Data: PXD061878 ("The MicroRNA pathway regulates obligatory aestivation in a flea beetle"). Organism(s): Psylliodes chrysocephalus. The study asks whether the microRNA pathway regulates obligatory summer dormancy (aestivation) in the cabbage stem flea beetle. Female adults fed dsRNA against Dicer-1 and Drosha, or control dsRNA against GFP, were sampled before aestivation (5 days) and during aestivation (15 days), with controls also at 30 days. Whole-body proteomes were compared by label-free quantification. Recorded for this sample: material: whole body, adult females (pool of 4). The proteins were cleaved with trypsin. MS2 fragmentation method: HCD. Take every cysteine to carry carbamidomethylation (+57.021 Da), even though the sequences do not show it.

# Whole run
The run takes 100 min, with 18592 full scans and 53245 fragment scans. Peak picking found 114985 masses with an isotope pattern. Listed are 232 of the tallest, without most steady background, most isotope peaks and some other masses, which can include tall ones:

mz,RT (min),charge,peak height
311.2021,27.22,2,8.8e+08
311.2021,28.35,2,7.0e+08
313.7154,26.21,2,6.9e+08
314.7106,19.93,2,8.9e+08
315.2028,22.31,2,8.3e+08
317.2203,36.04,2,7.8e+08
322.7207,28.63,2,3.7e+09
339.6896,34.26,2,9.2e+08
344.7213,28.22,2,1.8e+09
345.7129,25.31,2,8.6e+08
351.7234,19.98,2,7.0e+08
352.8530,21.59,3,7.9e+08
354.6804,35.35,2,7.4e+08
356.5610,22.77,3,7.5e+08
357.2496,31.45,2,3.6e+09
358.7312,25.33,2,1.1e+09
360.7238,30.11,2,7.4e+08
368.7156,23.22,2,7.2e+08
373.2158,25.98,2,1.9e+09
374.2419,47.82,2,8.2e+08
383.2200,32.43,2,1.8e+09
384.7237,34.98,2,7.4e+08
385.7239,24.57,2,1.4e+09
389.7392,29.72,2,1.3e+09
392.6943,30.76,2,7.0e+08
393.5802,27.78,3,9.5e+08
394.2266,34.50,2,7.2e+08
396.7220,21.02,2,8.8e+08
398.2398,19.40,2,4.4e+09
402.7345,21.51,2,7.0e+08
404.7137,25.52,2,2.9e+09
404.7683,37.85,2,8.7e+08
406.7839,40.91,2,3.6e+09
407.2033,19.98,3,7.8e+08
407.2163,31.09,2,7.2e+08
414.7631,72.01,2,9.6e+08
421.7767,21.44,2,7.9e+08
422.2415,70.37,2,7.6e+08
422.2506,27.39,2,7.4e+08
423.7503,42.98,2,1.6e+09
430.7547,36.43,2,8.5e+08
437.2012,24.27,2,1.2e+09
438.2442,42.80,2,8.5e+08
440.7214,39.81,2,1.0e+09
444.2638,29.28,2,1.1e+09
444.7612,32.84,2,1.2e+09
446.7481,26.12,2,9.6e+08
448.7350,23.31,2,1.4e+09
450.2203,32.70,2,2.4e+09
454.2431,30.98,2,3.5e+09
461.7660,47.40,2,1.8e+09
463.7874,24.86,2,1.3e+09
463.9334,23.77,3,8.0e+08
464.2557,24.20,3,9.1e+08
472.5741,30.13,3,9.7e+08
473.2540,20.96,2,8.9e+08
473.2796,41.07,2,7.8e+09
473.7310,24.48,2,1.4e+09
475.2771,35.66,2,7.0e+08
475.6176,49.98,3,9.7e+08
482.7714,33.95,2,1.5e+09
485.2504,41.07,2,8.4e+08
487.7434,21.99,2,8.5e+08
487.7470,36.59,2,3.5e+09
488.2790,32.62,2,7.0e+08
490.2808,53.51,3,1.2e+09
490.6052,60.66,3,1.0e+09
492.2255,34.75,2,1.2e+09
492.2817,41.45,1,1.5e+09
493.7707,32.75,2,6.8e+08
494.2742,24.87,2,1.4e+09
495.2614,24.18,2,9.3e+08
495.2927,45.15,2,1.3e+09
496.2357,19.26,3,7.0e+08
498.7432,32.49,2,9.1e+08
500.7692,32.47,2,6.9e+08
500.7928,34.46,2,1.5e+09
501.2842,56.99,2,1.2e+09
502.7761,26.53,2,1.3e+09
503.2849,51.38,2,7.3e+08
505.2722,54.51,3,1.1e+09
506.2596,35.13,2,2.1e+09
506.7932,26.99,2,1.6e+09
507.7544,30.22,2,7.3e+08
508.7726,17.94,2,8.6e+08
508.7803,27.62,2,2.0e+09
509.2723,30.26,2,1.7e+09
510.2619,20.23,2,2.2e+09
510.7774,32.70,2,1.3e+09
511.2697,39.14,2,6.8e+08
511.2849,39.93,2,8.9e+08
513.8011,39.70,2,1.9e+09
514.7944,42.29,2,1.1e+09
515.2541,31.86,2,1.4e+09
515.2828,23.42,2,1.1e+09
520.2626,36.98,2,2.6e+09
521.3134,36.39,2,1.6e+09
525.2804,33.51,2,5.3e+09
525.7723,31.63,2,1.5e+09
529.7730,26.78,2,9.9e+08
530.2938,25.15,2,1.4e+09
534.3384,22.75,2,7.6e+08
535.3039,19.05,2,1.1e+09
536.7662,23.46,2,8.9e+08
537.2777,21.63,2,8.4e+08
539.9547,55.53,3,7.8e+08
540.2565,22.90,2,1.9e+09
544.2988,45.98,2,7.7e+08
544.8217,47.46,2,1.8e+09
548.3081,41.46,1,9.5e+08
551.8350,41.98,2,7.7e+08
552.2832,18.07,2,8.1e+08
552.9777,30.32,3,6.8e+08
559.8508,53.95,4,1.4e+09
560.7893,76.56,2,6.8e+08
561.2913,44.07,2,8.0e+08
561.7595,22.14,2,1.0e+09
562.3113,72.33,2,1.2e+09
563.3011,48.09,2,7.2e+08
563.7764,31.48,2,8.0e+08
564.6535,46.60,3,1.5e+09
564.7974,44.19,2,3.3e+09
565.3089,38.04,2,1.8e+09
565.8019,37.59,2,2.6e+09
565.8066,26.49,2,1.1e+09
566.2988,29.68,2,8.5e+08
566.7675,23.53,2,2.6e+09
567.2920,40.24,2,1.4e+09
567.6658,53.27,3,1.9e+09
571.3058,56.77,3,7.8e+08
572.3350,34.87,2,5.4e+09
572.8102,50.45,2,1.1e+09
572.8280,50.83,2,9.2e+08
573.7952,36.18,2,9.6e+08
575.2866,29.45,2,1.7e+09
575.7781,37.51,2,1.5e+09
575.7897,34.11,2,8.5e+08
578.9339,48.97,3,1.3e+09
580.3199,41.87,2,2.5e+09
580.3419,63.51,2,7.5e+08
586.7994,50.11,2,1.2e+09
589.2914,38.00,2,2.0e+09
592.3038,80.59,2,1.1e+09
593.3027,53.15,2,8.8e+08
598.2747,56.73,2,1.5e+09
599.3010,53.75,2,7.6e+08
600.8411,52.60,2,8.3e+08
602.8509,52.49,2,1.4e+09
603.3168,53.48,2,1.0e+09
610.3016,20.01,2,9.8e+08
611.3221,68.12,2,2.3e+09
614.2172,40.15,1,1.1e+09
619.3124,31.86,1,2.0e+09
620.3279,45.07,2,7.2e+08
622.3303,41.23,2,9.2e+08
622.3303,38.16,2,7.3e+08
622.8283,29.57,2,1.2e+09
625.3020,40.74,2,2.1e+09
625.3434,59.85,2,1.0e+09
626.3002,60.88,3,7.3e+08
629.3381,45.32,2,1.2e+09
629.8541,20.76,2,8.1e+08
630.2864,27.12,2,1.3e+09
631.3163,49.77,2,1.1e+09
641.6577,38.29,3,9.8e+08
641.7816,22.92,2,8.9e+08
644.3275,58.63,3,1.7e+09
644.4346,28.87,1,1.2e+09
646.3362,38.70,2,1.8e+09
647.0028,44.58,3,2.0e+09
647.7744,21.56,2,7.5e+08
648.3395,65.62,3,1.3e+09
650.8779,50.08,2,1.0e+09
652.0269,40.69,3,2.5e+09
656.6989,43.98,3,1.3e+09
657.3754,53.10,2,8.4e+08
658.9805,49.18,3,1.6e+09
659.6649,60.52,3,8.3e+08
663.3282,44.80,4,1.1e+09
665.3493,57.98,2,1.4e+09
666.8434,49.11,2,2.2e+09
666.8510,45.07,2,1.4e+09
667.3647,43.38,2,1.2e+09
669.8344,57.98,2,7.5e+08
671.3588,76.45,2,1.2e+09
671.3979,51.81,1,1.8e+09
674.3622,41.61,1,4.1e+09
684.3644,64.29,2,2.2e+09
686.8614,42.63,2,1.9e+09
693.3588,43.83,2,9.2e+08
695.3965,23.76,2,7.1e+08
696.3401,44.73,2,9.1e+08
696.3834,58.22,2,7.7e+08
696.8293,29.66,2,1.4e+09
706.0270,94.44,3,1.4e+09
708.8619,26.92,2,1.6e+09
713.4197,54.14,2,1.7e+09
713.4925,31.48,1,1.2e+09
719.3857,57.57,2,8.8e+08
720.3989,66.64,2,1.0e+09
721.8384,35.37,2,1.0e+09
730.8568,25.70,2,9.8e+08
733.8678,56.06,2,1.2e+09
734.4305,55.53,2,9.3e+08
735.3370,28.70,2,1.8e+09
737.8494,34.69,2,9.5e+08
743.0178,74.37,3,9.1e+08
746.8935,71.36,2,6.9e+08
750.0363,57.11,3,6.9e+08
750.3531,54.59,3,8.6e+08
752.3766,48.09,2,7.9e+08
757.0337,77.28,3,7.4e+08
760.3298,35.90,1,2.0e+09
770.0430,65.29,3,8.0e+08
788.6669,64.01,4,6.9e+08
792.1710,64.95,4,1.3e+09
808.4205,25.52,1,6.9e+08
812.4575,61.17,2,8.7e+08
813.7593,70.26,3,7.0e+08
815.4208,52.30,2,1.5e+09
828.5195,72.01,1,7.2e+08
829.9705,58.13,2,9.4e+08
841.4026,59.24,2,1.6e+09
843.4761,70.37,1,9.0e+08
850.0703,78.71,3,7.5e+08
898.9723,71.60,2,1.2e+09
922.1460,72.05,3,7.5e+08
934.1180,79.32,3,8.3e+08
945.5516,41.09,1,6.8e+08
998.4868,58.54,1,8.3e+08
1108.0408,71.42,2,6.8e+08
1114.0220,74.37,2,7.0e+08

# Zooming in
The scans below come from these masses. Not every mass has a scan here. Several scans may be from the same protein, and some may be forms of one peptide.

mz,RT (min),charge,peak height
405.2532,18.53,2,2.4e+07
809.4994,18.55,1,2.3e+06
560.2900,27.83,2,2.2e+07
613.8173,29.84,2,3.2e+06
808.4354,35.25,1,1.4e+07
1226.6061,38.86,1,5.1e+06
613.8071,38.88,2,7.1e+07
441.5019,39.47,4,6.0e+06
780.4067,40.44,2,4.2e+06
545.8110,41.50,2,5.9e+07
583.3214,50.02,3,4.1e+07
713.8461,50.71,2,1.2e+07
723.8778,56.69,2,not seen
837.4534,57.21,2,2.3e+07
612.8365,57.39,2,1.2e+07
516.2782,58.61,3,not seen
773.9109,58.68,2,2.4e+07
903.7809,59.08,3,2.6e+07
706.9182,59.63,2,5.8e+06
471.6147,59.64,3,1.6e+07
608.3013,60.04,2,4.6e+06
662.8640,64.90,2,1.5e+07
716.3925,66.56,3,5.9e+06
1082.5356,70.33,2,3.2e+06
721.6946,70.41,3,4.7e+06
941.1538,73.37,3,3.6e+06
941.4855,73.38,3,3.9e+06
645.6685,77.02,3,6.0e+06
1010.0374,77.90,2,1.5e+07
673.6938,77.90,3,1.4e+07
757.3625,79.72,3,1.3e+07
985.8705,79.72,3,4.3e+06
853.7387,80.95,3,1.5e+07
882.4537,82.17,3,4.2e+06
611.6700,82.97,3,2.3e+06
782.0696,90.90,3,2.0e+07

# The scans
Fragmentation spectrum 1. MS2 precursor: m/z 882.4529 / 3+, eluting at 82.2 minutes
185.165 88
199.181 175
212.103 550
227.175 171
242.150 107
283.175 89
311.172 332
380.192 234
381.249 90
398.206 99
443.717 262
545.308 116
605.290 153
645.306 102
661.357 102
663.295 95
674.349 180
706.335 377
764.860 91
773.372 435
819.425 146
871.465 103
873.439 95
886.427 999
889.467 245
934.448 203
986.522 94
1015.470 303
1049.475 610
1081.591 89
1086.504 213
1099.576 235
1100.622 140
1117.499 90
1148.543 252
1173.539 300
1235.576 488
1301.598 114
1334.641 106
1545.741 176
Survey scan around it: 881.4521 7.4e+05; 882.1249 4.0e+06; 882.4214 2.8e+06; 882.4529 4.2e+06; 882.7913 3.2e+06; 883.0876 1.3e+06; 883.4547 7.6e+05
Candidates, best first: {"LLTAFDLDPLPNVSVDDITNNTEK isolated at M+1": "99%"}
Source protein: Uncharacterized protein (PSYICH_LOCUS10808, A0A9P0GJ84)
Annotation: 199.181 is a2; 212.103 is internal-PN; 227.175 is b2; 311.172 is internal-PNV; 381.249 is b4-18; 398.206 is internal-PNVS; 605.290 is y5; 661.357 is b6; 706.335 is y6; 764.860 is y14-17^2; 773.372 is y14^2; 819.425 is y7; 889.467 is b8; 934.448 is y8; 986.522 is b9; 1049.475 is y9; 1081.591 is b10-18; 1148.543 is y10; 1235.576 is y11; 1334.641 is y12; 1545.741 is y14

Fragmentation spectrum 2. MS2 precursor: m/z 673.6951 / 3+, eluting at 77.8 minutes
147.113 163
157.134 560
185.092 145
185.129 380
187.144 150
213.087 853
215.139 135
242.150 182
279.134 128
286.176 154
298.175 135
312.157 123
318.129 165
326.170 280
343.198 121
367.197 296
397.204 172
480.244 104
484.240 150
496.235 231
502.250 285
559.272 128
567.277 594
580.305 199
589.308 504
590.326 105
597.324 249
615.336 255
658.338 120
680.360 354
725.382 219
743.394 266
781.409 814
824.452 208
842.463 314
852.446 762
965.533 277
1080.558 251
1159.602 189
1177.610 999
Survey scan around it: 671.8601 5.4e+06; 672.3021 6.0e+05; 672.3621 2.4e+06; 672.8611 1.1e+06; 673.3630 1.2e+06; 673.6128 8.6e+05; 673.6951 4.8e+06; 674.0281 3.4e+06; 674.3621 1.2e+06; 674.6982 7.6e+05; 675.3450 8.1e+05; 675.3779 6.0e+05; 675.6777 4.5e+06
Candidates, best first: {"ALTDTLQVPDIATLAEGYK": "99%"}
Source protein: Serpin domain-containing protein (PSYICH_LOCUS9422, A0A9P0D215)
Annotation: 147.113 is y1; 157.134 is a2; 185.092 is internal-PD-28; 185.129 is b2; 187.144 is internal-LT-28; 213.087 is internal-PD; 215.139 is internal-LT; 242.150 is internal-LQ; 286.176 is b3; 312.157 is internal-VPD; 318.129 is internal-TDT; 326.170 is internal-PDI; 343.198 is internal-TLQ; 367.197 is y3; 484.240 is b5-18; 496.235 is y4; 502.250 is b5; 567.277 is y5; 580.305 is y11-18^2; 589.308 is y11^2; 597.324 is b6-18; 615.336 is b6; 680.360 is y6; 725.382 is b7-18; 743.394 is b7; 781.409 is y7; 824.452 is b8-18; 842.463 is b8; 852.446 is y8; 965.533 is y9; 1080.558 is y10; 1159.602 is y11-18; 1177.610 is y11

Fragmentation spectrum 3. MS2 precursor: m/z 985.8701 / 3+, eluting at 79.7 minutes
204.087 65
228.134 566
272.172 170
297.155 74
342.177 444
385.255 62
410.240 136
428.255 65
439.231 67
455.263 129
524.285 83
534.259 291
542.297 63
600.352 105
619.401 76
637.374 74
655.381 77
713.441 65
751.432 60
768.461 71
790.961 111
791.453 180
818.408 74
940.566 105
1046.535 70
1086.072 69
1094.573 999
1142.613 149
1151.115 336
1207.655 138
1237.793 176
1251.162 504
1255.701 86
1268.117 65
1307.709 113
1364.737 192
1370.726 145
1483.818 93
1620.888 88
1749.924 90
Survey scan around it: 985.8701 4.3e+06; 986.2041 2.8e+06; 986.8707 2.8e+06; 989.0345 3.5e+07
Candidates, best first: {"NINISLLPQNVEHLDLSDNLLSQIPR": "99%"}
Source protein: Protein windpipe (PSYICH_LOCUS4472, A0A9P0CR00)
Annotation: 228.134 is b2; 272.172 is y2; 342.177 is b3; 385.255 is y3; 439.231 is internal-PQNV; 455.263 is b4; 524.285 is b5-18; 542.297 is b5; 600.352 is y5; 637.374 is b6-18; 655.381 is b6; 713.441 is y6; 751.432 is b7-17; 768.461 is b7; 940.566 is y8; 1086.072 is y19-17^2; 1094.573 is y19^2; 1142.613 is y10; 1151.115 is y20^2; 1207.655 is y21^2; 1251.162 is y22^2; 1255.701 is y11; 1307.709 is y23^2; 1364.737 is y24^2; 1370.726 is y12; 1483.818 is y13; 1620.888 is y14; 1749.924 is y15

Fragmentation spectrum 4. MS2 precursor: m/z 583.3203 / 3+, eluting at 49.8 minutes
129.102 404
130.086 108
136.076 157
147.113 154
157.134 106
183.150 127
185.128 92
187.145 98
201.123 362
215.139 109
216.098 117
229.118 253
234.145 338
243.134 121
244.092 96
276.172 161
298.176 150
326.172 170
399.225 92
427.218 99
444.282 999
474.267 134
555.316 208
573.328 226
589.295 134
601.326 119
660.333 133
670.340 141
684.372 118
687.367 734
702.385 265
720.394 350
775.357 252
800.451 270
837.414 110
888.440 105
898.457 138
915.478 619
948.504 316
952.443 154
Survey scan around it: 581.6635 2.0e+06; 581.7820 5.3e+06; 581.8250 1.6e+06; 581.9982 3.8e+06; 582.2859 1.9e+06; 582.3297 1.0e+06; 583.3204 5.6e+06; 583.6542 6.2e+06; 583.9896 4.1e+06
Candidates, best first: {"FKIETTIDLNEPLSK": "99%"}
Source protein: Serpin domain-containing protein (PSYICH_LOCUS9422, A0A9P0D215)
Annotation: 129.102 is y1-18; 130.086 is y1-17; 147.113 is y1; 187.145 is internal-TI-28; 201.123 is internal-LS; 215.139 is internal-TI; 216.098 is internal-NE-28; 229.118 is internal-ID; 234.145 is y2; 243.134 is internal-IE; 244.092 is internal-NE; 276.172 is b2; 298.176 is internal-PLS; 427.218 is internal-EPLS; 444.282 is y4; 555.316 is y5-18; 573.328 is y5; 670.340 is y6-17; 687.367 is y6; 702.385 is b6-18; 720.394 is b6; 800.451 is y7; 898.457 is y8-17; 915.478 is y8; 948.504 is b8

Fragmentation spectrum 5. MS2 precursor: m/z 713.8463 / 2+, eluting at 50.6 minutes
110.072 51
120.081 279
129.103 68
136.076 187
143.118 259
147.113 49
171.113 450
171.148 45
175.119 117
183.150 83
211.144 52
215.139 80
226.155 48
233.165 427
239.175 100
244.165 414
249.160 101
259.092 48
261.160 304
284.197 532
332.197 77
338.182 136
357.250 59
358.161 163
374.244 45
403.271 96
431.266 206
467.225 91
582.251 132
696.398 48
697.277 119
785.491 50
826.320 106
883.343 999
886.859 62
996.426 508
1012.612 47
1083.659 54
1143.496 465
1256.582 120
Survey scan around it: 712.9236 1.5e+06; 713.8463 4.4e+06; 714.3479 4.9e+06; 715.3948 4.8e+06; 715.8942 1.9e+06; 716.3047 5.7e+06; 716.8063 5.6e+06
Candidates, best first: {"AVIFLGEDDEYR": "99%"}
Source protein: Uncharacterized protein (PSYICH_LOCUS10808, A0A9P0GJ84)
Annotation: 120.081 is Imm-F; 136.076 is Imm-Y; 143.118 is a2; 171.113 is b2; 175.119 is y1; 233.165 is internal-IF-28; 261.160 is internal-IF; 284.197 is b3; 338.182 is y2; 374.244 is internal-IFL; 403.271 is a4; 431.266 is b4; 467.225 is y3; 582.251 is y4; 697.277 is y5; 826.320 is y6; 883.343 is y7; 996.426 is y8; 1143.496 is y9; 1256.582 is y10

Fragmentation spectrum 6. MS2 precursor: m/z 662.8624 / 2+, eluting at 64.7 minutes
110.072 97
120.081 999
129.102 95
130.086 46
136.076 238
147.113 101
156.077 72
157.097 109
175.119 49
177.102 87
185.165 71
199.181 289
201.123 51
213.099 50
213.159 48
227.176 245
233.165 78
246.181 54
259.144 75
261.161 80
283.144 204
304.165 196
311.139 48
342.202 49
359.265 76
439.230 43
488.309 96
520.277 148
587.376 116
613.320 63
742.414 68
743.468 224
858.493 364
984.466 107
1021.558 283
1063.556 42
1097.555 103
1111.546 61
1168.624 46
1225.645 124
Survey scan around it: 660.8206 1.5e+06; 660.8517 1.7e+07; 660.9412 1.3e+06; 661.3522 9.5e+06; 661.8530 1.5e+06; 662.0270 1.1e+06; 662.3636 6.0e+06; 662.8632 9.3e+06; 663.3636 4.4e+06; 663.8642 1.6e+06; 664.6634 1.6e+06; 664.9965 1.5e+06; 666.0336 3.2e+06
Candidates, best first: {"VGFYDGVVELVK": "99%"}
Source protein: Ankyrin repeat protein (PSYICH_LOCUS1982, A0A9P0CG26)
Annotation: 120.081 is Imm-F; 129.102 is a2; 130.086 is y1-17; 136.076 is Imm-Y; 147.113 is y1; 157.097 is b2; 185.165 is internal-LV-28; 213.159 is internal-LV; 246.181 is y2; 283.144 is internal-FY-28; 304.165 is b3; 311.139 is internal-FY; 342.202 is internal-VEL; 359.265 is y3; 488.309 is y4; 587.376 is y5; 743.468 is y7; 858.493 is y8; 1021.558 is y9; 1168.624 is y10; 1225.645 is y11

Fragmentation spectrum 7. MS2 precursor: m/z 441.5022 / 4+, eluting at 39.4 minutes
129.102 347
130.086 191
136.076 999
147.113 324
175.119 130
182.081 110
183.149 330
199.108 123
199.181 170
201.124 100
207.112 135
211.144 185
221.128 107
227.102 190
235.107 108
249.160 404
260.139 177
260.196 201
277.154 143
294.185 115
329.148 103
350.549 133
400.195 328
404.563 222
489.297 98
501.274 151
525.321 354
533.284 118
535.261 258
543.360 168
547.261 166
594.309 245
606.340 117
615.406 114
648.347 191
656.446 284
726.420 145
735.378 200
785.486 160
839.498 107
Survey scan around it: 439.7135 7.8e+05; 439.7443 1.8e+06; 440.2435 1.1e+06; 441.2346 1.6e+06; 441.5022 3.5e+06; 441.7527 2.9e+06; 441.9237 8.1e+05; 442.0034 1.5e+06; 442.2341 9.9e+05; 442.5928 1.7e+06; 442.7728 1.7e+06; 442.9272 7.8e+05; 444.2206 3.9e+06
Candidates, best first: {"NIHSVYPLLHESILK": "90%"}
Source protein: Uncharacterized protein (PSYICH_LOCUS10808, A0A9P0GJ84)
Annotation: 129.102 is y1-18; 130.086 is y1-17; 136.076 is Imm-Y; 147.113 is y1; 260.196 is y2; 350.549 is y9^3; 525.321 is y9^2; 533.284 is b5-18; 726.420 is y6; 839.498 is y7

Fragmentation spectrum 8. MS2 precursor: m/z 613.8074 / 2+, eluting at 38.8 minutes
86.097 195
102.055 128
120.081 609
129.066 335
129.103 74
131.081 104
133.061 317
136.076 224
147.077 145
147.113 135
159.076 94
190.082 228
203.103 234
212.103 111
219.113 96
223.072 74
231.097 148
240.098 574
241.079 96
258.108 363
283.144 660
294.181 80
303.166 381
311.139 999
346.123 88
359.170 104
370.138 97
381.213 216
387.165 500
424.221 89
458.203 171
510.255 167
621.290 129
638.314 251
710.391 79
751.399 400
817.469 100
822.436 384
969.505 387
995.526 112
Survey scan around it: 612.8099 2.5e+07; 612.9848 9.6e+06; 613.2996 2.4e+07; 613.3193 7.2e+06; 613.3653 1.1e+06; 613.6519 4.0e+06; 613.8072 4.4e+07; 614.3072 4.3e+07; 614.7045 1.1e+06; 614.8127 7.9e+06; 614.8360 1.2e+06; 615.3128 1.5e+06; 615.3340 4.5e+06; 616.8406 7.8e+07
Candidates, best first: {"EQFALQESFK": "99%"}
Source protein: Serpin domain-containing protein (PSYICH_LOCUS9422, A0A9P0D215)
Annotation: 86.097 is Imm-L/I; 102.055 is a1; 120.081 is Imm-F; 129.103 is y1-18; 147.113 is y1; 219.113 is internal-FA; 240.098 is b2-18; 241.079 is b2-17; 258.108 is b2; 294.181 is y2; 381.213 is y3; 387.165 is b3-18; 458.203 is b4-18; 510.255 is y4; 621.290 is y5-17; 638.314 is y5; 751.399 is y6; 822.436 is y7; 969.505 is y8

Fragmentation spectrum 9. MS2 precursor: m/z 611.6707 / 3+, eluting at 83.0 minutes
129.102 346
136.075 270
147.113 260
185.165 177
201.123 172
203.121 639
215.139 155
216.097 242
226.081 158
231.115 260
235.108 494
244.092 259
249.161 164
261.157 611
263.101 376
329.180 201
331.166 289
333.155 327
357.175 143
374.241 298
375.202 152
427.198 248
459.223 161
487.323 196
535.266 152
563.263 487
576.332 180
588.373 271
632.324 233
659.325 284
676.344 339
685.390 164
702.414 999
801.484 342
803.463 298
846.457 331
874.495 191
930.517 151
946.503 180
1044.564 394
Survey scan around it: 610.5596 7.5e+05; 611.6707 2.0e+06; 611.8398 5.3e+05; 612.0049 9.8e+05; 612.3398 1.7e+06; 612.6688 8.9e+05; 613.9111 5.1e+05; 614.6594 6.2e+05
Candidates, best first: {"MVANFLINEVNTLLNK": "99%"}
Source protein: Glutamyl-tRNA(Gln) amidotransferase subunit B, mitochondrial (PSYICH_LOCUS42, A0A9P0CET3)
Annotation: 129.102 is y1-18; 147.113 is y1; 203.121 is a2; 215.139 is internal-TL; 216.097 is internal-NT; 226.081 is internal-NE-18; 231.115 is b2; 244.092 is internal-NE; 261.157 is y2; 329.180 is internal-NTL; 333.155 is internal-ANF; 357.175 is internal-INE; 374.241 is y3; 375.202 is internal-NFL; 487.323 is y4; 535.266 is a5; 563.263 is b5; 588.373 is y5; 659.325 is b6-17; 676.344 is b6; 685.390 is y6-17; 702.414 is y6; 801.484 is y7; 930.517 is y8; 1044.564 is y9

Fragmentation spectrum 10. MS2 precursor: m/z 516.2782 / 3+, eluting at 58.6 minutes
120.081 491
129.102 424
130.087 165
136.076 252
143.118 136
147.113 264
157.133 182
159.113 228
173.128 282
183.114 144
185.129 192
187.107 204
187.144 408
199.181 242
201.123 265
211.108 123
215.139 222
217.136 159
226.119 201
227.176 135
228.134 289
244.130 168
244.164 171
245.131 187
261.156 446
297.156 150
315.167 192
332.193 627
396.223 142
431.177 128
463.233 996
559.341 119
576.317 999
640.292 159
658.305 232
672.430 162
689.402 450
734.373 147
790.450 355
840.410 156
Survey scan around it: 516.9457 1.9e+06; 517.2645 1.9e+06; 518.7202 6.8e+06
Candidates, best first: {"LNSVEDVTLLMANK": "99%"}
Source protein: Serpin domain-containing protein (PSYICH_LOCUS9422, A0A9P0D215)
Annotation: 129.102 is y1-18; 130.087 is y1-17; 147.113 is y1; 159.113 is internal-SV-28; 173.128 is internal-VT-28; 183.114 is internal-VT-18; 187.107 is internal-SV; 187.144 is internal-TL-28; 199.181 is internal-LL-28; 201.123 is internal-VT; 211.108 is b2-17; 215.139 is internal-TL; 217.136 is internal-LM-28; 227.176 is internal-LL; 228.134 is b2; 244.130 is y2-17; 245.131 is internal-LM; 261.156 is y2; 297.156 is b3-18; 315.167 is b3; 332.193 is y3; 396.223 is b4-18; 431.177 is internal-SVED; 463.233 is y4; 576.317 is y5; 640.292 is b6-18; 658.305 is b6; 689.402 is y6; 790.450 is y7; 840.410 is b8-18

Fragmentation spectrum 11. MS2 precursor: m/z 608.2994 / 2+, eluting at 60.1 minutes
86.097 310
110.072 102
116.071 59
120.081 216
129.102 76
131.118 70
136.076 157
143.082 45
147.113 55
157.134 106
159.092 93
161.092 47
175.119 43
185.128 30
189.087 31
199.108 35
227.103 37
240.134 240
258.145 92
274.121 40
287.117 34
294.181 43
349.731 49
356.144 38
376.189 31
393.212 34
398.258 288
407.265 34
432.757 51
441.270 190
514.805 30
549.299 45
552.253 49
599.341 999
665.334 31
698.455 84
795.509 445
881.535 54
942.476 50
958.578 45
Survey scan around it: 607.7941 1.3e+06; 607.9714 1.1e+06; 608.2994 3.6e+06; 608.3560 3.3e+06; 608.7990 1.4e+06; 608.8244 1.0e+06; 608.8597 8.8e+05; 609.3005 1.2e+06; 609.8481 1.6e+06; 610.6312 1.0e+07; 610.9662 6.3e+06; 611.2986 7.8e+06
Candidates, best first: {"LCCDFILFK": "99%"}
Source protein: Uncharacterized protein (PSYICH_LOCUS10808, A0A9P0GJ84)
Annotation: 86.097 is Imm-L/I; 120.081 is Imm-F; 129.102 is y1-18; 147.113 is y1; 274.121 is b2; 294.181 is y2; 407.265 is y3; 942.476 is y7

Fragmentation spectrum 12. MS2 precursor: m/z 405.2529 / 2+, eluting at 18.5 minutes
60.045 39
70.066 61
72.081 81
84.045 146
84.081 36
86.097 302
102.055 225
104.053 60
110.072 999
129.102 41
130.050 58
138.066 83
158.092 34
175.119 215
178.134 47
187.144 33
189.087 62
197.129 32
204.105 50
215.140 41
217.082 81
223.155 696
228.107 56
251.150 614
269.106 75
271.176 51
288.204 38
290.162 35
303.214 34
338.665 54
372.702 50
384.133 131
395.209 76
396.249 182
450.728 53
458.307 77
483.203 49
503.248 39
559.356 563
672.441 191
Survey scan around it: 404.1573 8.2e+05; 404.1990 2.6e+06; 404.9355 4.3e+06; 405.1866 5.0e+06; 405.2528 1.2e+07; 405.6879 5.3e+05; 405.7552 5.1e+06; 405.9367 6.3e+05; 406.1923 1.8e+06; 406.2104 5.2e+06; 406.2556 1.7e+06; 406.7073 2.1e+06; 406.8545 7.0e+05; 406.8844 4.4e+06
Candidates, best first: {"HLTAVLR": "99%"}
Source protein: Serpin domain-containing protein (PSYICH_LOCUS9422, A0A9P0D215)
Annotation: 72.081 is Imm-V; 86.097 is Imm-L/I; 110.072 is Imm-H; 158.092 is y1-17; 175.119 is y1; 187.144 is internal-LT-28; 197.129 is internal-LT-18; 215.140 is internal-LT; 223.155 is a2; 251.150 is b2; 271.176 is y2-17; 288.204 is y2; 396.249 is precursor-18^2; 458.307 is y4; 559.356 is y5; 672.441 is y6

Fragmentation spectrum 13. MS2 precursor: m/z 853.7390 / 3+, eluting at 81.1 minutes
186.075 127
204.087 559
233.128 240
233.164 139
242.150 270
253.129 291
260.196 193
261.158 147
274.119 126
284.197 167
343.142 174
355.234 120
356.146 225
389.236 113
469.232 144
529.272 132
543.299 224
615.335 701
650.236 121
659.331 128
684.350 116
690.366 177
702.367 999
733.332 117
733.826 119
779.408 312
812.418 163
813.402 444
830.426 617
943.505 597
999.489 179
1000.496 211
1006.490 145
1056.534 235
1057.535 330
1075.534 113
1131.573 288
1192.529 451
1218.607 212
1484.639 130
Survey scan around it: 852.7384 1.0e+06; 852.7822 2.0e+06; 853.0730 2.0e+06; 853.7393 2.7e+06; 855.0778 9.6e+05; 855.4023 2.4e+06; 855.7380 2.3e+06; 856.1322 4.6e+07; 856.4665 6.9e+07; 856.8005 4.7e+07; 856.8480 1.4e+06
Candidates, best first: {"LGLAGMFSNDADFSGMLQSPEELK isolated at M+2": "99%"}
Source protein: Serpin domain-containing protein (PSYICH_LOCUS9422, A0A9P0D215)
Annotation: 242.150 is internal-LQ; 260.196 is y2; 284.197 is b3; 355.234 is b4; 356.146 is internal-PEE; 389.236 is y3; 469.232 is internal-PEEL; 529.272 is y9-17^2; 543.299 is b6; 615.335 is y5; 684.350 is y6-18; 690.366 is b7; 702.367 is y6; 812.418 is y7-18; 813.402 is y7-17; 830.426 is y7; 943.505 is y8; 1056.534 is y9-18; 1057.535 is y9-17; 1131.573 is y10; 1192.529 is b12; 1218.607 is y11

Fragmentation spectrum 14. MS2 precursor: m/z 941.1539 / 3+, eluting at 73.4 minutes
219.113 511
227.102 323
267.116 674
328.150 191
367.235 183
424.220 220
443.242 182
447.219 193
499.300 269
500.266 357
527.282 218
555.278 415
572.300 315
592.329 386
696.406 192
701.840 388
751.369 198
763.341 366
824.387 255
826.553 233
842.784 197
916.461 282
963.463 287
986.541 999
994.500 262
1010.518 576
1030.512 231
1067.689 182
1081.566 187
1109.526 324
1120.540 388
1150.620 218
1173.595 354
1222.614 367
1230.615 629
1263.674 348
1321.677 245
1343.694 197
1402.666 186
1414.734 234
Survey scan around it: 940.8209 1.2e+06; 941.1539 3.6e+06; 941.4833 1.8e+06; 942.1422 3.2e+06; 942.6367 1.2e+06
Candidates, best first: {"YMPETNLPPLHIAIGPITVGCVNADK isolated at M+1": "90%"}
Source protein: Glutamyl-tRNA(Gln) amidotransferase subunit B, mitochondrial (PSYICH_LOCUS42, A0A9P0CET3)
Annotation: 267.116 is a2; 328.150 is internal-PET; 447.219 is y4; 555.278 is internal-PETNL; 763.341 is y7; 842.784 is y24^3; 963.463 is y9; 986.541 is y19^2; 1150.620 is y22^2; 1173.595 is y11; 1230.615 is y12; 1263.674 is y24^2; 1343.694 is y13; 1414.734 is y14

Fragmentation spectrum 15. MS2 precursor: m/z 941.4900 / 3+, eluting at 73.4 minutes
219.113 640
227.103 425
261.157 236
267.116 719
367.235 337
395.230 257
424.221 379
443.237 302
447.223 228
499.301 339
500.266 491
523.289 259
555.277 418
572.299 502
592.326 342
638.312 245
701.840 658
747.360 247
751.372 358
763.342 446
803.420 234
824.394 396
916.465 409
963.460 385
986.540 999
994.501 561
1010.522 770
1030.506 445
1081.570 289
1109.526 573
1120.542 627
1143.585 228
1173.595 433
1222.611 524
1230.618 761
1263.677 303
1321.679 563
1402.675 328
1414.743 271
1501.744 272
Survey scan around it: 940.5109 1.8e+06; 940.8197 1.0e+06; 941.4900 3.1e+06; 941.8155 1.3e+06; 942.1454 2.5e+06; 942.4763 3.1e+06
Candidates, best first: {"YMPETNLPPLHIAIGPITVGCVNADK isolated at M+2": "90%"}
Source protein: Glutamyl-tRNA(Gln) amidotransferase subunit B, mitochondrial (PSYICH_LOCUS42, A0A9P0CET3)
Annotation: 267.116 is a2; 447.223 is y4; 555.277 is internal-PETNL; 638.312 is b11-18^2; 763.342 is y7; 963.460 is y9; 986.540 is y19^2; 1173.595 is y11; 1230.618 is y12; 1263.677 is y24^2; 1414.743 is y14

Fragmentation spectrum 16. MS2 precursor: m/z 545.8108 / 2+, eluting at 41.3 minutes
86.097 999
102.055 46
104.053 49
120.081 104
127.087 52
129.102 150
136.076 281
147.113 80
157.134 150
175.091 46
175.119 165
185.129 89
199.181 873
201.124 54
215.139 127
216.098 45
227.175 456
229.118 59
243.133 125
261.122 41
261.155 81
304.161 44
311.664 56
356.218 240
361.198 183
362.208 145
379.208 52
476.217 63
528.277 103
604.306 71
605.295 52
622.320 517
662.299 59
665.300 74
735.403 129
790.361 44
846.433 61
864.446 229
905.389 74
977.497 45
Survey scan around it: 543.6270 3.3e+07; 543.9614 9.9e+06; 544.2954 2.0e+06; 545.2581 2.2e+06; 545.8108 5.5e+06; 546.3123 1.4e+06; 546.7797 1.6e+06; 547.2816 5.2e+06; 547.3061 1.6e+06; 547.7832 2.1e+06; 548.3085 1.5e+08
Candidates, best first: {"LLELPYTNK": "99%"}
Source protein: Serpin domain-containing protein (PSYICH_LOCUS9422, A0A9P0D215)
Annotation: 86.097 is Imm-L/I; 102.055 is Imm-E; 129.102 is y1-18; 136.076 is Imm-Y; 147.113 is y1; 199.181 is a2; 215.139 is internal-LE-28; 216.098 is internal-TN; 227.175 is b2; 243.133 is internal-LE; 261.122 is internal-PY; 261.155 is y2; 311.664 is y5^2; 356.218 is b3; 362.208 is y3; 476.217 is internal-PYTN; 604.306 is y5-18; 605.295 is y5-17; 622.320 is y5; 735.403 is y6; 846.433 is y7-18; 864.446 is y7

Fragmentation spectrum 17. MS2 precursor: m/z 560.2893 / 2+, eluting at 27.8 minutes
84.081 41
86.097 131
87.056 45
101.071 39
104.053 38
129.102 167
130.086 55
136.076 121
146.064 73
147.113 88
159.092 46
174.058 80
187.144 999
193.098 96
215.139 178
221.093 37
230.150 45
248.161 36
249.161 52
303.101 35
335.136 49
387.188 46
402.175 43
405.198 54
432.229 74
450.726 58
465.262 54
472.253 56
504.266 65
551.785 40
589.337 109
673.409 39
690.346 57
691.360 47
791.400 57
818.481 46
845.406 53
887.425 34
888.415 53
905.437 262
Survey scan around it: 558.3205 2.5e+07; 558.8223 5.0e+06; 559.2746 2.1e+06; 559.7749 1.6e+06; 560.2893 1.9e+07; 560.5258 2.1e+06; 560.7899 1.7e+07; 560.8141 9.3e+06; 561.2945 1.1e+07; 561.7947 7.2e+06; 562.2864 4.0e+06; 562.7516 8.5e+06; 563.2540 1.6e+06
Candidates, best first: {"TINTWVEEK": "99%"}
Source protein: Serpin domain-containing protein (PSYICH_LOCUS9422, A0A9P0D215)
Annotation: 84.081 is Imm-K-17; 86.097 is Imm-L/I; 87.056 is Imm-N; 129.102 is y1-18; 130.086 is y1-17; 147.113 is y1; 159.092 is Imm-W; 187.144 is a2; 215.139 is b2; 387.188 is y3-18; 402.175 is internal-NTW; 405.198 is y3; 504.266 is y4; 690.346 is y5; 791.400 is y6; 887.425 is y7-18; 888.415 is y7-17; 905.437 is y7

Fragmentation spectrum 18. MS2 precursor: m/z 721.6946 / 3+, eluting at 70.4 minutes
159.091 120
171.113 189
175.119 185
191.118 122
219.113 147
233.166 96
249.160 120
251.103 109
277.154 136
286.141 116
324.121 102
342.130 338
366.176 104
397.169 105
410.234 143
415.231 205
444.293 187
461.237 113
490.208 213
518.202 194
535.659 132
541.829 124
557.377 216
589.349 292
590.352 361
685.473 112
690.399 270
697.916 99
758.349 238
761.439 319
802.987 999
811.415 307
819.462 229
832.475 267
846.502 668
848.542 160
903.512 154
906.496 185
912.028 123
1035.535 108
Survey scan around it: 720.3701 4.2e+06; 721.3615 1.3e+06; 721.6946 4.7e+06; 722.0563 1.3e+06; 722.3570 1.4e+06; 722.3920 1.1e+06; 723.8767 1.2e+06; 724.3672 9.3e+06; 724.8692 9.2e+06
Candidates, best first: {"AFIEVNEEGAEAAAATGMLIR": "90%"}
Source protein: Serpin domain-containing protein (PSYICH_LOCUS9422, A0A9P0D215)
Annotation: 175.119 is y1; 191.118 is a2; 219.113 is b2; 461.237 is b4; 589.349 is y5; 690.399 is y6; 761.439 is y7; 832.475 is y8; 903.512 is y9

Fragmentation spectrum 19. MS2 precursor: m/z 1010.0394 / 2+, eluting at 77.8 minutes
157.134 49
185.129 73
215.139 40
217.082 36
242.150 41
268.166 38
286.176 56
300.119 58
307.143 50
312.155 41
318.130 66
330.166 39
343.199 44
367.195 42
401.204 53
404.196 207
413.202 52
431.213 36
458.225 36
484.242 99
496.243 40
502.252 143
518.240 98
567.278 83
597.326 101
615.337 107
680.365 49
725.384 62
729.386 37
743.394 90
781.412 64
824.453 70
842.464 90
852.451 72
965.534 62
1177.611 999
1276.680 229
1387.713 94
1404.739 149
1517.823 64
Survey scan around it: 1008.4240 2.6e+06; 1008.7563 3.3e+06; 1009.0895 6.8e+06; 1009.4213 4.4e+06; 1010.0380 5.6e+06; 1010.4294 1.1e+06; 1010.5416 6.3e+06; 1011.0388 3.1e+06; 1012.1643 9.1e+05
Same neutral mass as scan 2, at another charge and at about the same time. Shared peaks include scan 2's y3, y4, y5, y6, y7, y8, y9 and y11.
Candidates, best first: {"ALTDTLQVPDIATLAEGYK": "99%"}
Source protein: Serpin domain-containing protein (PSYICH_LOCUS9422, A0A9P0D215)
Annotation: 157.134 is a2; 185.129 is b2; 215.139 is internal-LT; 217.082 is internal-TD; 242.150 is internal-LQ; 268.166 is b3-18; 286.176 is b3; 300.119 is internal-TDT-18; 312.155 is internal-VPD; 318.130 is internal-TDT; 330.166 is internal-LTD; 343.199 is internal-TLQ; 367.195 is y3; 401.204 is b4; 431.213 is internal-LTDT; 458.225 is internal-DTLQ; 484.242 is b5-18; 496.243 is y4; 502.252 is b5; 567.278 is y5; 597.326 is b6-18; 615.337 is b6; 680.365 is y6; 725.384 is b7-18; 743.394 is b7; 781.412 is y7; 824.453 is b8-18; 842.464 is b8; 852.451 is y8; 965.534 is y9; 1177.611 is y11; 1276.680 is y12; 1387.713 is y13-17; 1404.739 is y13; 1517.823 is y14

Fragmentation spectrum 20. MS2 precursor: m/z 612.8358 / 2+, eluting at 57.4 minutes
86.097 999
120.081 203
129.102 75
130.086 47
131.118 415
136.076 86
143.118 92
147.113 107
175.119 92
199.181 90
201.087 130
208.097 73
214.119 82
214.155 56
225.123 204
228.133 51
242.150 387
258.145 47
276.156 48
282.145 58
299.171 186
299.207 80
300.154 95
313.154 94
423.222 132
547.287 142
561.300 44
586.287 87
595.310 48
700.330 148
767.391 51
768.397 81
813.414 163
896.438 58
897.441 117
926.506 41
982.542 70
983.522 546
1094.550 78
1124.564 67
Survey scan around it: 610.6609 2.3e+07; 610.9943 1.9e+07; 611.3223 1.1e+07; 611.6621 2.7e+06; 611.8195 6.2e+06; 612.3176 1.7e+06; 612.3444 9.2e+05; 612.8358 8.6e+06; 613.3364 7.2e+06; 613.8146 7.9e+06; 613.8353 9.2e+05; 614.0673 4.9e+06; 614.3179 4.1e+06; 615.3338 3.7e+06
Candidates, best first: {"LQGLLNYFEK": "99%"}
Source protein: BAG family molecular chaperone regulator 2 (PSYICH_LOCUS8094, A0A9P0G9Q0)
Annotation: 86.097 is Imm-L/I; 120.081 is Imm-F; 129.102 is y1-18; 130.086 is y1-17; 136.076 is Imm-Y; 147.113 is y1; 214.155 is a2; 225.123 is b2-17; 228.133 is internal-LN; 242.150 is b2; 258.145 is y2-18; 276.156 is y2; 282.145 is b3-17; 299.171 is b3; 423.222 is y3; 547.287 is y9-18^2; 586.287 is y4; 700.330 is y5; 813.414 is y6; 926.506 is y7; 983.522 is y8; 1094.550 is y9-17

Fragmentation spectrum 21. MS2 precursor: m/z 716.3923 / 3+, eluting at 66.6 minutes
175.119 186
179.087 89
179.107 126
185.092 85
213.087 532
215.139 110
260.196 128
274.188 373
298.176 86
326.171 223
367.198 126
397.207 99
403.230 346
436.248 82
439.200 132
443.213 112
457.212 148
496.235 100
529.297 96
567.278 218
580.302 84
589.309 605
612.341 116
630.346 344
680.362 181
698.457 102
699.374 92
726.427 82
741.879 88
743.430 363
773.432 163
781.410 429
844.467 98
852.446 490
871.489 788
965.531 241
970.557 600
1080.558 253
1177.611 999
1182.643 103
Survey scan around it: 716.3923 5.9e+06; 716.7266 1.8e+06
Compared with scan 19, this peptide measures about 128.09 Da heavier. The peaks in common include that scan's y3, y5, y6, y7, y8, y9 and y11. Moved by the same mass: that scan's b4 to 529.297 (b5 here), b5 to 630.346 (b6 here), b6 to 743.430 (b7 here), b7 to 871.489 (b8 here), b8 to 970.557 (b9 here).
Candidates, best first: {"KALTDTLQVPDIATLAEGYK": "99%"}
Source protein: Serpin domain-containing protein (PSYICH_LOCUS9422, A0A9P0D215)
Annotation: 185.092 is internal-PD-28; 213.087 is internal-PD; 215.139 is internal-LT; 326.171 is internal-PDI; 367.198 is y3; 397.207 is internal-PDIA; 436.248 is b8^2; 529.297 is b5; 567.278 is y5; 580.302 is y11-18^2; 589.309 is y11^2; 612.341 is b6-18; 630.346 is b6; 680.362 is y6; 743.430 is b7; 781.410 is y7; 852.446 is y8; 871.489 is b8; 965.531 is y9; 970.557 is b9; 1080.558 is y10; 1177.611 is y11; 1182.643 is b11

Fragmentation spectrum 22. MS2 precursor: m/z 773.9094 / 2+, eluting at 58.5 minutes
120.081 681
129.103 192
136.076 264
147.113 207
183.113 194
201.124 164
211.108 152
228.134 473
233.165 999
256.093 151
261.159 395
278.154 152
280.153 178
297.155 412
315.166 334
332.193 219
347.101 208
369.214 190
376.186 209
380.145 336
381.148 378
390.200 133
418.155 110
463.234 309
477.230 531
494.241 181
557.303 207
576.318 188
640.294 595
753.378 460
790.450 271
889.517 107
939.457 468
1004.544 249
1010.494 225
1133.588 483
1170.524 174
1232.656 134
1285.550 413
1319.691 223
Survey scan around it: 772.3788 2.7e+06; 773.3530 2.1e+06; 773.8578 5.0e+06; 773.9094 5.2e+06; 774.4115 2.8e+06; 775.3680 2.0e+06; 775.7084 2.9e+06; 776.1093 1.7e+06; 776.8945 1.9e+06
Same neutral mass as scan 10, in a different charge state and at about the same time. The peaks in common include scan 10's b2, b3, y1, y2, y3, y4, y5 and y7.
Candidates, best first: {"LNSVEDVTLLMANK": "99%"}
Source protein: Serpin domain-containing protein (PSYICH_LOCUS9422, A0A9P0D215)
Annotation: 129.103 is y1-18; 147.113 is y1; 211.108 is b2-17; 228.134 is b2; 261.159 is y2; 297.155 is b3-18; 315.166 is b3; 332.193 is y3; 463.234 is y4; 576.318 is y5; 640.294 is b6-18; 790.450 is y7; 889.517 is y8; 1004.544 is y9; 1133.588 is y10; 1232.656 is y11; 1319.691 is y12

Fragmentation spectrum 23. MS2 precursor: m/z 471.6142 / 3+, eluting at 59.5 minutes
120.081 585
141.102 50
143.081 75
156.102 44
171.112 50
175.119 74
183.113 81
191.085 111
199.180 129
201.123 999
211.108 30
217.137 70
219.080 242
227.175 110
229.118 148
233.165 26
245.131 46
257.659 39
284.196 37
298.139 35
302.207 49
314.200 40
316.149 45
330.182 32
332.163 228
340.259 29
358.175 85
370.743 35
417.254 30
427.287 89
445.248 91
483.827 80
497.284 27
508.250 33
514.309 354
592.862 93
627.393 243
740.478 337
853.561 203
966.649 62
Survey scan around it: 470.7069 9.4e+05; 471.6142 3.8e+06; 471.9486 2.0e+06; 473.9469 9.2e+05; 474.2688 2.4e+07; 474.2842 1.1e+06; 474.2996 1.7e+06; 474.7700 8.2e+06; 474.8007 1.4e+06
Candidates, best first: {"DLSMIIILPNKR": "99%"}
Source protein: Serpin domain-containing protein (PSYICH_LOCUS9422, A0A9P0D215)
Annotation: 175.119 is y1; 191.085 is internal-SM-28; 199.180 is internal-II-28; 201.123 is a2; 211.108 is b2-18; 217.137 is internal-MI-28; 219.080 is internal-SM; 227.175 is internal-II; 229.118 is b2; 245.131 is internal-MI; 257.659 is y4^2; 298.139 is b3-18; 314.200 is y5^2; 316.149 is b3; 332.163 is internal-LSM; 340.259 is internal-III; 370.743 is y6^2; 417.254 is y3; 427.287 is y7^2; 445.248 is internal-LSMI; 483.827 is y8^2; 497.284 is y4-17; 514.309 is y4; 592.862 is y10^2; 627.393 is y5; 740.478 is y6; 853.561 is y7; 966.649 is y8

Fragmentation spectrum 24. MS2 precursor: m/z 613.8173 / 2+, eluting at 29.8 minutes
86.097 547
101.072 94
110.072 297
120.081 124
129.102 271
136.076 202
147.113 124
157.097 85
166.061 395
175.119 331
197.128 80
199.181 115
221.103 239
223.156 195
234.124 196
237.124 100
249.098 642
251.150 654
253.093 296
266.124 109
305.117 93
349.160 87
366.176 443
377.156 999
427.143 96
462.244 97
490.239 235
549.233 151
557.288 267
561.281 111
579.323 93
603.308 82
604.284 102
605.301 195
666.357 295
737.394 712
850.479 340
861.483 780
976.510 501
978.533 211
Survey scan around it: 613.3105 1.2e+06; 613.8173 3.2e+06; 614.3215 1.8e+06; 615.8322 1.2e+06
Candidates, best first: {"[Gln->pyro-Glu]-QHQIASYIQR": "99%"}
Source protein: Ankyrin repeat protein (PSYICH_LOCUS1982, A0A9P0CG26)
Annotation: 86.097 is Imm-L/I; 101.072 is Imm-Q; 110.072 is Imm-H; 136.076 is Imm-Y; 175.119 is y1; 221.103 is a2; 249.098 is b2; 266.124 is internal-HQ; 349.160 is a3; 377.156 is b3; 462.244 is a4; 490.239 is b4; 561.281 is b5; 579.323 is y4; 605.301 is precursor-17^2; 666.357 is y5; 737.394 is y6; 850.479 is y7; 978.533 is y8

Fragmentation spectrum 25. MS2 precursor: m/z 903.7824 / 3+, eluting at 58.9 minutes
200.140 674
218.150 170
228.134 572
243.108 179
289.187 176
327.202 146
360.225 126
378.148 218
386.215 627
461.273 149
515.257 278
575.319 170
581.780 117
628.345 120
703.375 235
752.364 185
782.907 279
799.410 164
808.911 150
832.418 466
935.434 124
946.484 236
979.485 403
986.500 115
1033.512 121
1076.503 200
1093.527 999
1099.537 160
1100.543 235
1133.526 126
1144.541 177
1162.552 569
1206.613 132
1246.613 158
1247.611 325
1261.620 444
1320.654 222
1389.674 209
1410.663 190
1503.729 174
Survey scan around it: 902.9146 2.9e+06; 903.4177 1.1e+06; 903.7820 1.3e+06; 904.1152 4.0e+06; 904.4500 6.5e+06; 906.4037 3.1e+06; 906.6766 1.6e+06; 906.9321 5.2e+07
Candidates, best first: {"NIVTSHFFSEVQNINFEQNTAAAK": "99%"}
Source protein: Serpin domain-containing protein (PSYICH_LOCUS9422, A0A9P0D215)
Annotation: 200.140 is a2; 218.150 is y2; 228.134 is b2; 243.108 is internal-QN; 289.187 is y3; 327.202 is b3; 360.225 is y4; 461.273 is y5; 575.319 is y6; 581.780 is b10^2; 703.375 is y7; 752.364 is b13^2; 799.410 is b7; 808.911 is b14^2; 832.418 is y8; 946.484 is b8; 979.485 is y9; 1033.512 is b9; 1076.503 is y10-17; 1093.527 is y10; 1144.541 is b10-18; 1162.552 is b10; 1206.613 is y11; 1261.620 is b11; 1320.654 is y12; 1389.674 is b12; 1503.729 is b13
Probable co-eluting peptide: MTYYFNDELIEPGGR, 2+, precursor 902.91. Ions: 386.215 is y4; 515.257 is y5; 628.345 is y6; 1099.537 is y10; 1246.613 is y11

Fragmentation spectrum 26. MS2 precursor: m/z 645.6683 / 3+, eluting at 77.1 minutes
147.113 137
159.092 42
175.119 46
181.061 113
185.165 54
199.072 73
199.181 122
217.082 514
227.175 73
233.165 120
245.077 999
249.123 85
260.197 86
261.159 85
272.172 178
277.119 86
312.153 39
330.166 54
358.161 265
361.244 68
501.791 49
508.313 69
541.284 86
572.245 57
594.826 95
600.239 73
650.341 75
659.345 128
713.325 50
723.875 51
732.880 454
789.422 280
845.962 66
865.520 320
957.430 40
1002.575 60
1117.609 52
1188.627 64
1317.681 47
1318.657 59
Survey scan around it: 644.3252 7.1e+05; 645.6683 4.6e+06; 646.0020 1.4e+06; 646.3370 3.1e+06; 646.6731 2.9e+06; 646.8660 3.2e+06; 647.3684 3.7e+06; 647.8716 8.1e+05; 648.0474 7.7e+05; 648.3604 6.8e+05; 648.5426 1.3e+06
Candidates, best first: {"DEIIFEADHPFIFTLK": "99%"}
Source protein: Serpin domain-containing protein (PSYICH_LOCUS9422, A0A9P0D215)
Annotation: 147.113 is y1; 199.181 is internal-II-28; 217.082 is a2; 227.175 is internal-II; 233.165 is internal-IF-28; 245.077 is b2; 249.123 is internal-FT; 260.197 is y2; 261.159 is internal-IF; 277.119 is internal-FE; 330.166 is a3; 358.161 is b3; 361.244 is y3; 501.791 is y8^2; 508.313 is y4; 594.826 is y10^2; 650.341 is y11-18^2; 659.345 is y11^2; 723.875 is y12-18^2; 732.880 is y12^2; 789.422 is y13^2; 845.962 is y14^2; 865.520 is y7; 1002.575 is y8; 1117.609 is y9; 1317.681 is y11

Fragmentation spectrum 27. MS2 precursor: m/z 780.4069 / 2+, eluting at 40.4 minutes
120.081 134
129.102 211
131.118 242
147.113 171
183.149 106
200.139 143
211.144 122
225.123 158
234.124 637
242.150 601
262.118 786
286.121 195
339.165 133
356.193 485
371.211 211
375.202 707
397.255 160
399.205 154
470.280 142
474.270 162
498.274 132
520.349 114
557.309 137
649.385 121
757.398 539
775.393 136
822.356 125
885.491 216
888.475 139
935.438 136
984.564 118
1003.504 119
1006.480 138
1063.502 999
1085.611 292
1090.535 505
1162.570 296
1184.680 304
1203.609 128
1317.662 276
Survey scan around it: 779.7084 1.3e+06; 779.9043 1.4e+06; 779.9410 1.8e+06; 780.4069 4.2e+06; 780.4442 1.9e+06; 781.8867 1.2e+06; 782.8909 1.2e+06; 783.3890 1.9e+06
Candidates, best first: {"LQNISDICFAHIK isolated at M+1": "99%"}
Source protein: Uncharacterized protein (PSYICH_LOCUS10808, A0A9P0GJ84)
Annotation: 120.081 is Imm-F; 129.102 is y1-18; 147.113 is y1; 225.123 is b2-17; 242.150 is b2; 339.165 is b3-17; 356.193 is b3; 397.255 is y3; 775.393 is y6; 888.475 is y7; 1003.504 is y8; 1090.535 is y9; 1203.609 is y10; 1317.662 is y11

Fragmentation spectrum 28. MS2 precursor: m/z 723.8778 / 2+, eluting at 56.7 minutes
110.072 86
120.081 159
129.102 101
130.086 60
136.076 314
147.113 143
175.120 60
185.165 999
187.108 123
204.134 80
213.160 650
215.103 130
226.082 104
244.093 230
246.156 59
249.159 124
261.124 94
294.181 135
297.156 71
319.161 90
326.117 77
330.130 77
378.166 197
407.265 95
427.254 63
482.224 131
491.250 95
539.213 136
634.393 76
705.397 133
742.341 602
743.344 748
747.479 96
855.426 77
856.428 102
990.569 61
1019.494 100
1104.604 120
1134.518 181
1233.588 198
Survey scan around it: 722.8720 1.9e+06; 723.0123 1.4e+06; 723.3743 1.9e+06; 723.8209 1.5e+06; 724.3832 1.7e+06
Candidates, best first: {"ENVNNEINILFK": "90%"}
Source protein: Serpin domain-containing protein (PSYICH_LOCUS9422, A0A9P0D215)
Annotation: 120.081 is Imm-F; 129.102 is y1-18; 130.086 is y1-17; 147.113 is y1; 226.082 is b2-18; 244.093 is b2; 294.181 is y2; 407.265 is y3; 634.393 is y5; 747.479 is y6; 990.569 is y8; 1104.604 is y9

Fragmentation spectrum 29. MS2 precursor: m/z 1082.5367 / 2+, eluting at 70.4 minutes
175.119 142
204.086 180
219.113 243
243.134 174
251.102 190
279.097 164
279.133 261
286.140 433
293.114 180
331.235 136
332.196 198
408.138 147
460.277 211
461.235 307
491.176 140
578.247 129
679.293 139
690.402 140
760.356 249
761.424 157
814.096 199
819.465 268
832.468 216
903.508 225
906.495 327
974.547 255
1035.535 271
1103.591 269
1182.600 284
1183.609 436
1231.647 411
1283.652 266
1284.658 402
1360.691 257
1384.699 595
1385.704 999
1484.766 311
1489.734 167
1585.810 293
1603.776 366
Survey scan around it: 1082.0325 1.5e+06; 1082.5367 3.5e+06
Candidates, best first: {"AFIEVNEEGAEAAAATGMLIR isolated at M+1": "85%"}
Source protein: Serpin domain-containing protein (PSYICH_LOCUS9422, A0A9P0D215)
Annotation: 175.119 is y1; 219.113 is b2; 332.196 is b3; 461.235 is b4; 690.402 is y6; 832.468 is y8; 903.508 is y9; 974.547 is y10; 1103.591 is y11; 1231.647 is y13; 1360.691 is y14; 1489.734 is y15; 1603.776 is y16

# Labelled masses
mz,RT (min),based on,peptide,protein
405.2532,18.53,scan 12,HLTAVLR,Serpin domain-containing protein (A0A9P0D215)
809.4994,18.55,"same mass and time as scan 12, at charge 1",HLTAVLR,Serpin domain-containing protein (A0A9P0D215)
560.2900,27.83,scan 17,TINTWVEEK,Serpin domain-containing protein (A0A9P0D215)
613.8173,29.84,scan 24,[Gln->pyro-Glu]-QHQIASYIQR,Ankyrin repeat protein (A0A9P0CG26)
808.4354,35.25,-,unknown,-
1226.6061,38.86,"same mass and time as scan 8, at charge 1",EQFALQESFK,Serpin domain-containing protein (A0A9P0D215)
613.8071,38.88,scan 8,EQFALQESFK,Serpin domain-containing protein (A0A9P0D215)
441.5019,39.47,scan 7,NIHSVYPLLHESILK,Uncharacterized protein (A0A9P0GJ84)
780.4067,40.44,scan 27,LQNISDICFAHIK isolated at M+1,Uncharacterized protein (A0A9P0GJ84)
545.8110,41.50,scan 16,LLELPYTNK,Serpin domain-containing protein (A0A9P0D215)
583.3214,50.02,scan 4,FKIETTIDLNEPLSK,Serpin domain-containing protein (A0A9P0D215)
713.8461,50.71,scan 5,AVIFLGEDDEYR,Uncharacterized protein (A0A9P0GJ84)
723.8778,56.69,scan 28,ENVNNEINILFK,Serpin domain-containing protein (A0A9P0D215)
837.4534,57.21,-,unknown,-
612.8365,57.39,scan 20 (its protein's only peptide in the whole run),LQGLLNYFEK,BAG family molecular chaperone regulator 2 (A0A9P0G9Q0) (rests on one peptide)
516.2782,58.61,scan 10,LNSVEDVTLLMANK,Serpin domain-containing protein (A0A9P0D215)
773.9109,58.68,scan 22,LNSVEDVTLLMANK,Serpin domain-containing protein (A0A9P0D215)
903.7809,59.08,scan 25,NIVTSHFFSEVQNINFEQNTAAAK,Serpin domain-containing protein (A0A9P0D215)
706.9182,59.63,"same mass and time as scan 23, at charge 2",DLSMIIILPNKR,Serpin domain-containing protein (A0A9P0D215)
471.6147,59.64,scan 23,DLSMIIILPNKR,Serpin domain-containing protein (A0A9P0D215)
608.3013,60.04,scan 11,LCCDFILFK,Uncharacterized protein (A0A9P0GJ84)
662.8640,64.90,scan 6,VGFYDGVVELVK,Ankyrin repeat protein (A0A9P0CG26)
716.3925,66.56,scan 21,KALTDTLQVPDIATLAEGYK,Serpin domain-containing protein (A0A9P0D215)
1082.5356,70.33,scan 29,AFIEVNEEGAEAAAATGMLIR isolated at M+1,Serpin domain-containing protein (A0A9P0D215)
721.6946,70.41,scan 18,AFIEVNEEGAEAAAATGMLIR,Serpin domain-containing protein (A0A9P0D215)
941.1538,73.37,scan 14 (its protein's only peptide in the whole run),YMPETNLPPLHIAIGPITVGCVNADK isolated at M+1,"Glutamyl-tRNA(Gln) amidotransferase subunit B, mitochondrial (A0A9P0CET3) (rests on one peptide)"
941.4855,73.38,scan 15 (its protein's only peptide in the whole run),YMPETNLPPLHIAIGPITVGCVNADK isolated at M+2,"Glutamyl-tRNA(Gln) amidotransferase subunit B, mitochondrial (A0A9P0CET3) (rests on one peptide)"
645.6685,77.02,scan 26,DEIIFEADHPFIFTLK,Serpin domain-containing protein (A0A9P0D215)
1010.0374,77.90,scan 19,ALTDTLQVPDIATLAEGYK,Serpin domain-containing protein (A0A9P0D215)
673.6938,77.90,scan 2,ALTDTLQVPDIATLAEGYK,Serpin domain-containing protein (A0A9P0D215)
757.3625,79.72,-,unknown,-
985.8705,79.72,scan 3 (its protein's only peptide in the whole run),NINISLLPQNVEHLDLSDNLLSQIPR,Protein windpipe (A0A9P0CR00) (rests on one peptide)
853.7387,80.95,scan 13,LGLAGMFSNDADFSGMLQSPEELK isolated at M+2,Serpin domain-containing protein (A0A9P0D215)
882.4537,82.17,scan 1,LLTAFDLDPLPNVSVDDITNNTEK isolated at M+1,Uncharacterized protein (A0A9P0GJ84)
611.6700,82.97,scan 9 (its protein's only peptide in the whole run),MVANFLINEVNTLLNK,"Glutamyl-tRNA(Gln) amidotransferase subunit B, mitochondrial (A0A9P0CET3) (rests on one peptide)"
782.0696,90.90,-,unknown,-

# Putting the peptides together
- Scans 1, 5, 7, 11 and 27: 5 peptides of Uncharacterized protein (PSYICH_LOCUS10808, A0A9P0GJ84). These scans cover residues 19-42, 69-83, 121-132, 351-363 and 574-582 of its 892 residues.
- Scans 2, 4, 8, 10, 12, 13, 16, 17, 18, 19, 21, 22, 23, 25, 26, 28 and 29: 14 peptides of Serpin domain-containing protein (PSYICH_LOCUS9422, A0A9P0D215). These scans cover residues 66-72, 117-136, 142-155, 160-202, 279-299, 333-371, 379-399 and 409-436 of its 449 residues.
- Scans 6 and 24: 2 peptides of Ankyrin repeat protein (PSYICH_LOCUS1982, A0A9P0CG26). These scans cover residues 259-270 and 295-304 of its 306 residues.
- Scans 9, 14 and 15: 2 peptides of Glutamyl-tRNA(Gln) amidotransferase subunit B, mitochondrial (PSYICH_LOCUS42, A0A9P0CET3). These scans cover residues 301-326 and 379-394 of its 515 residues.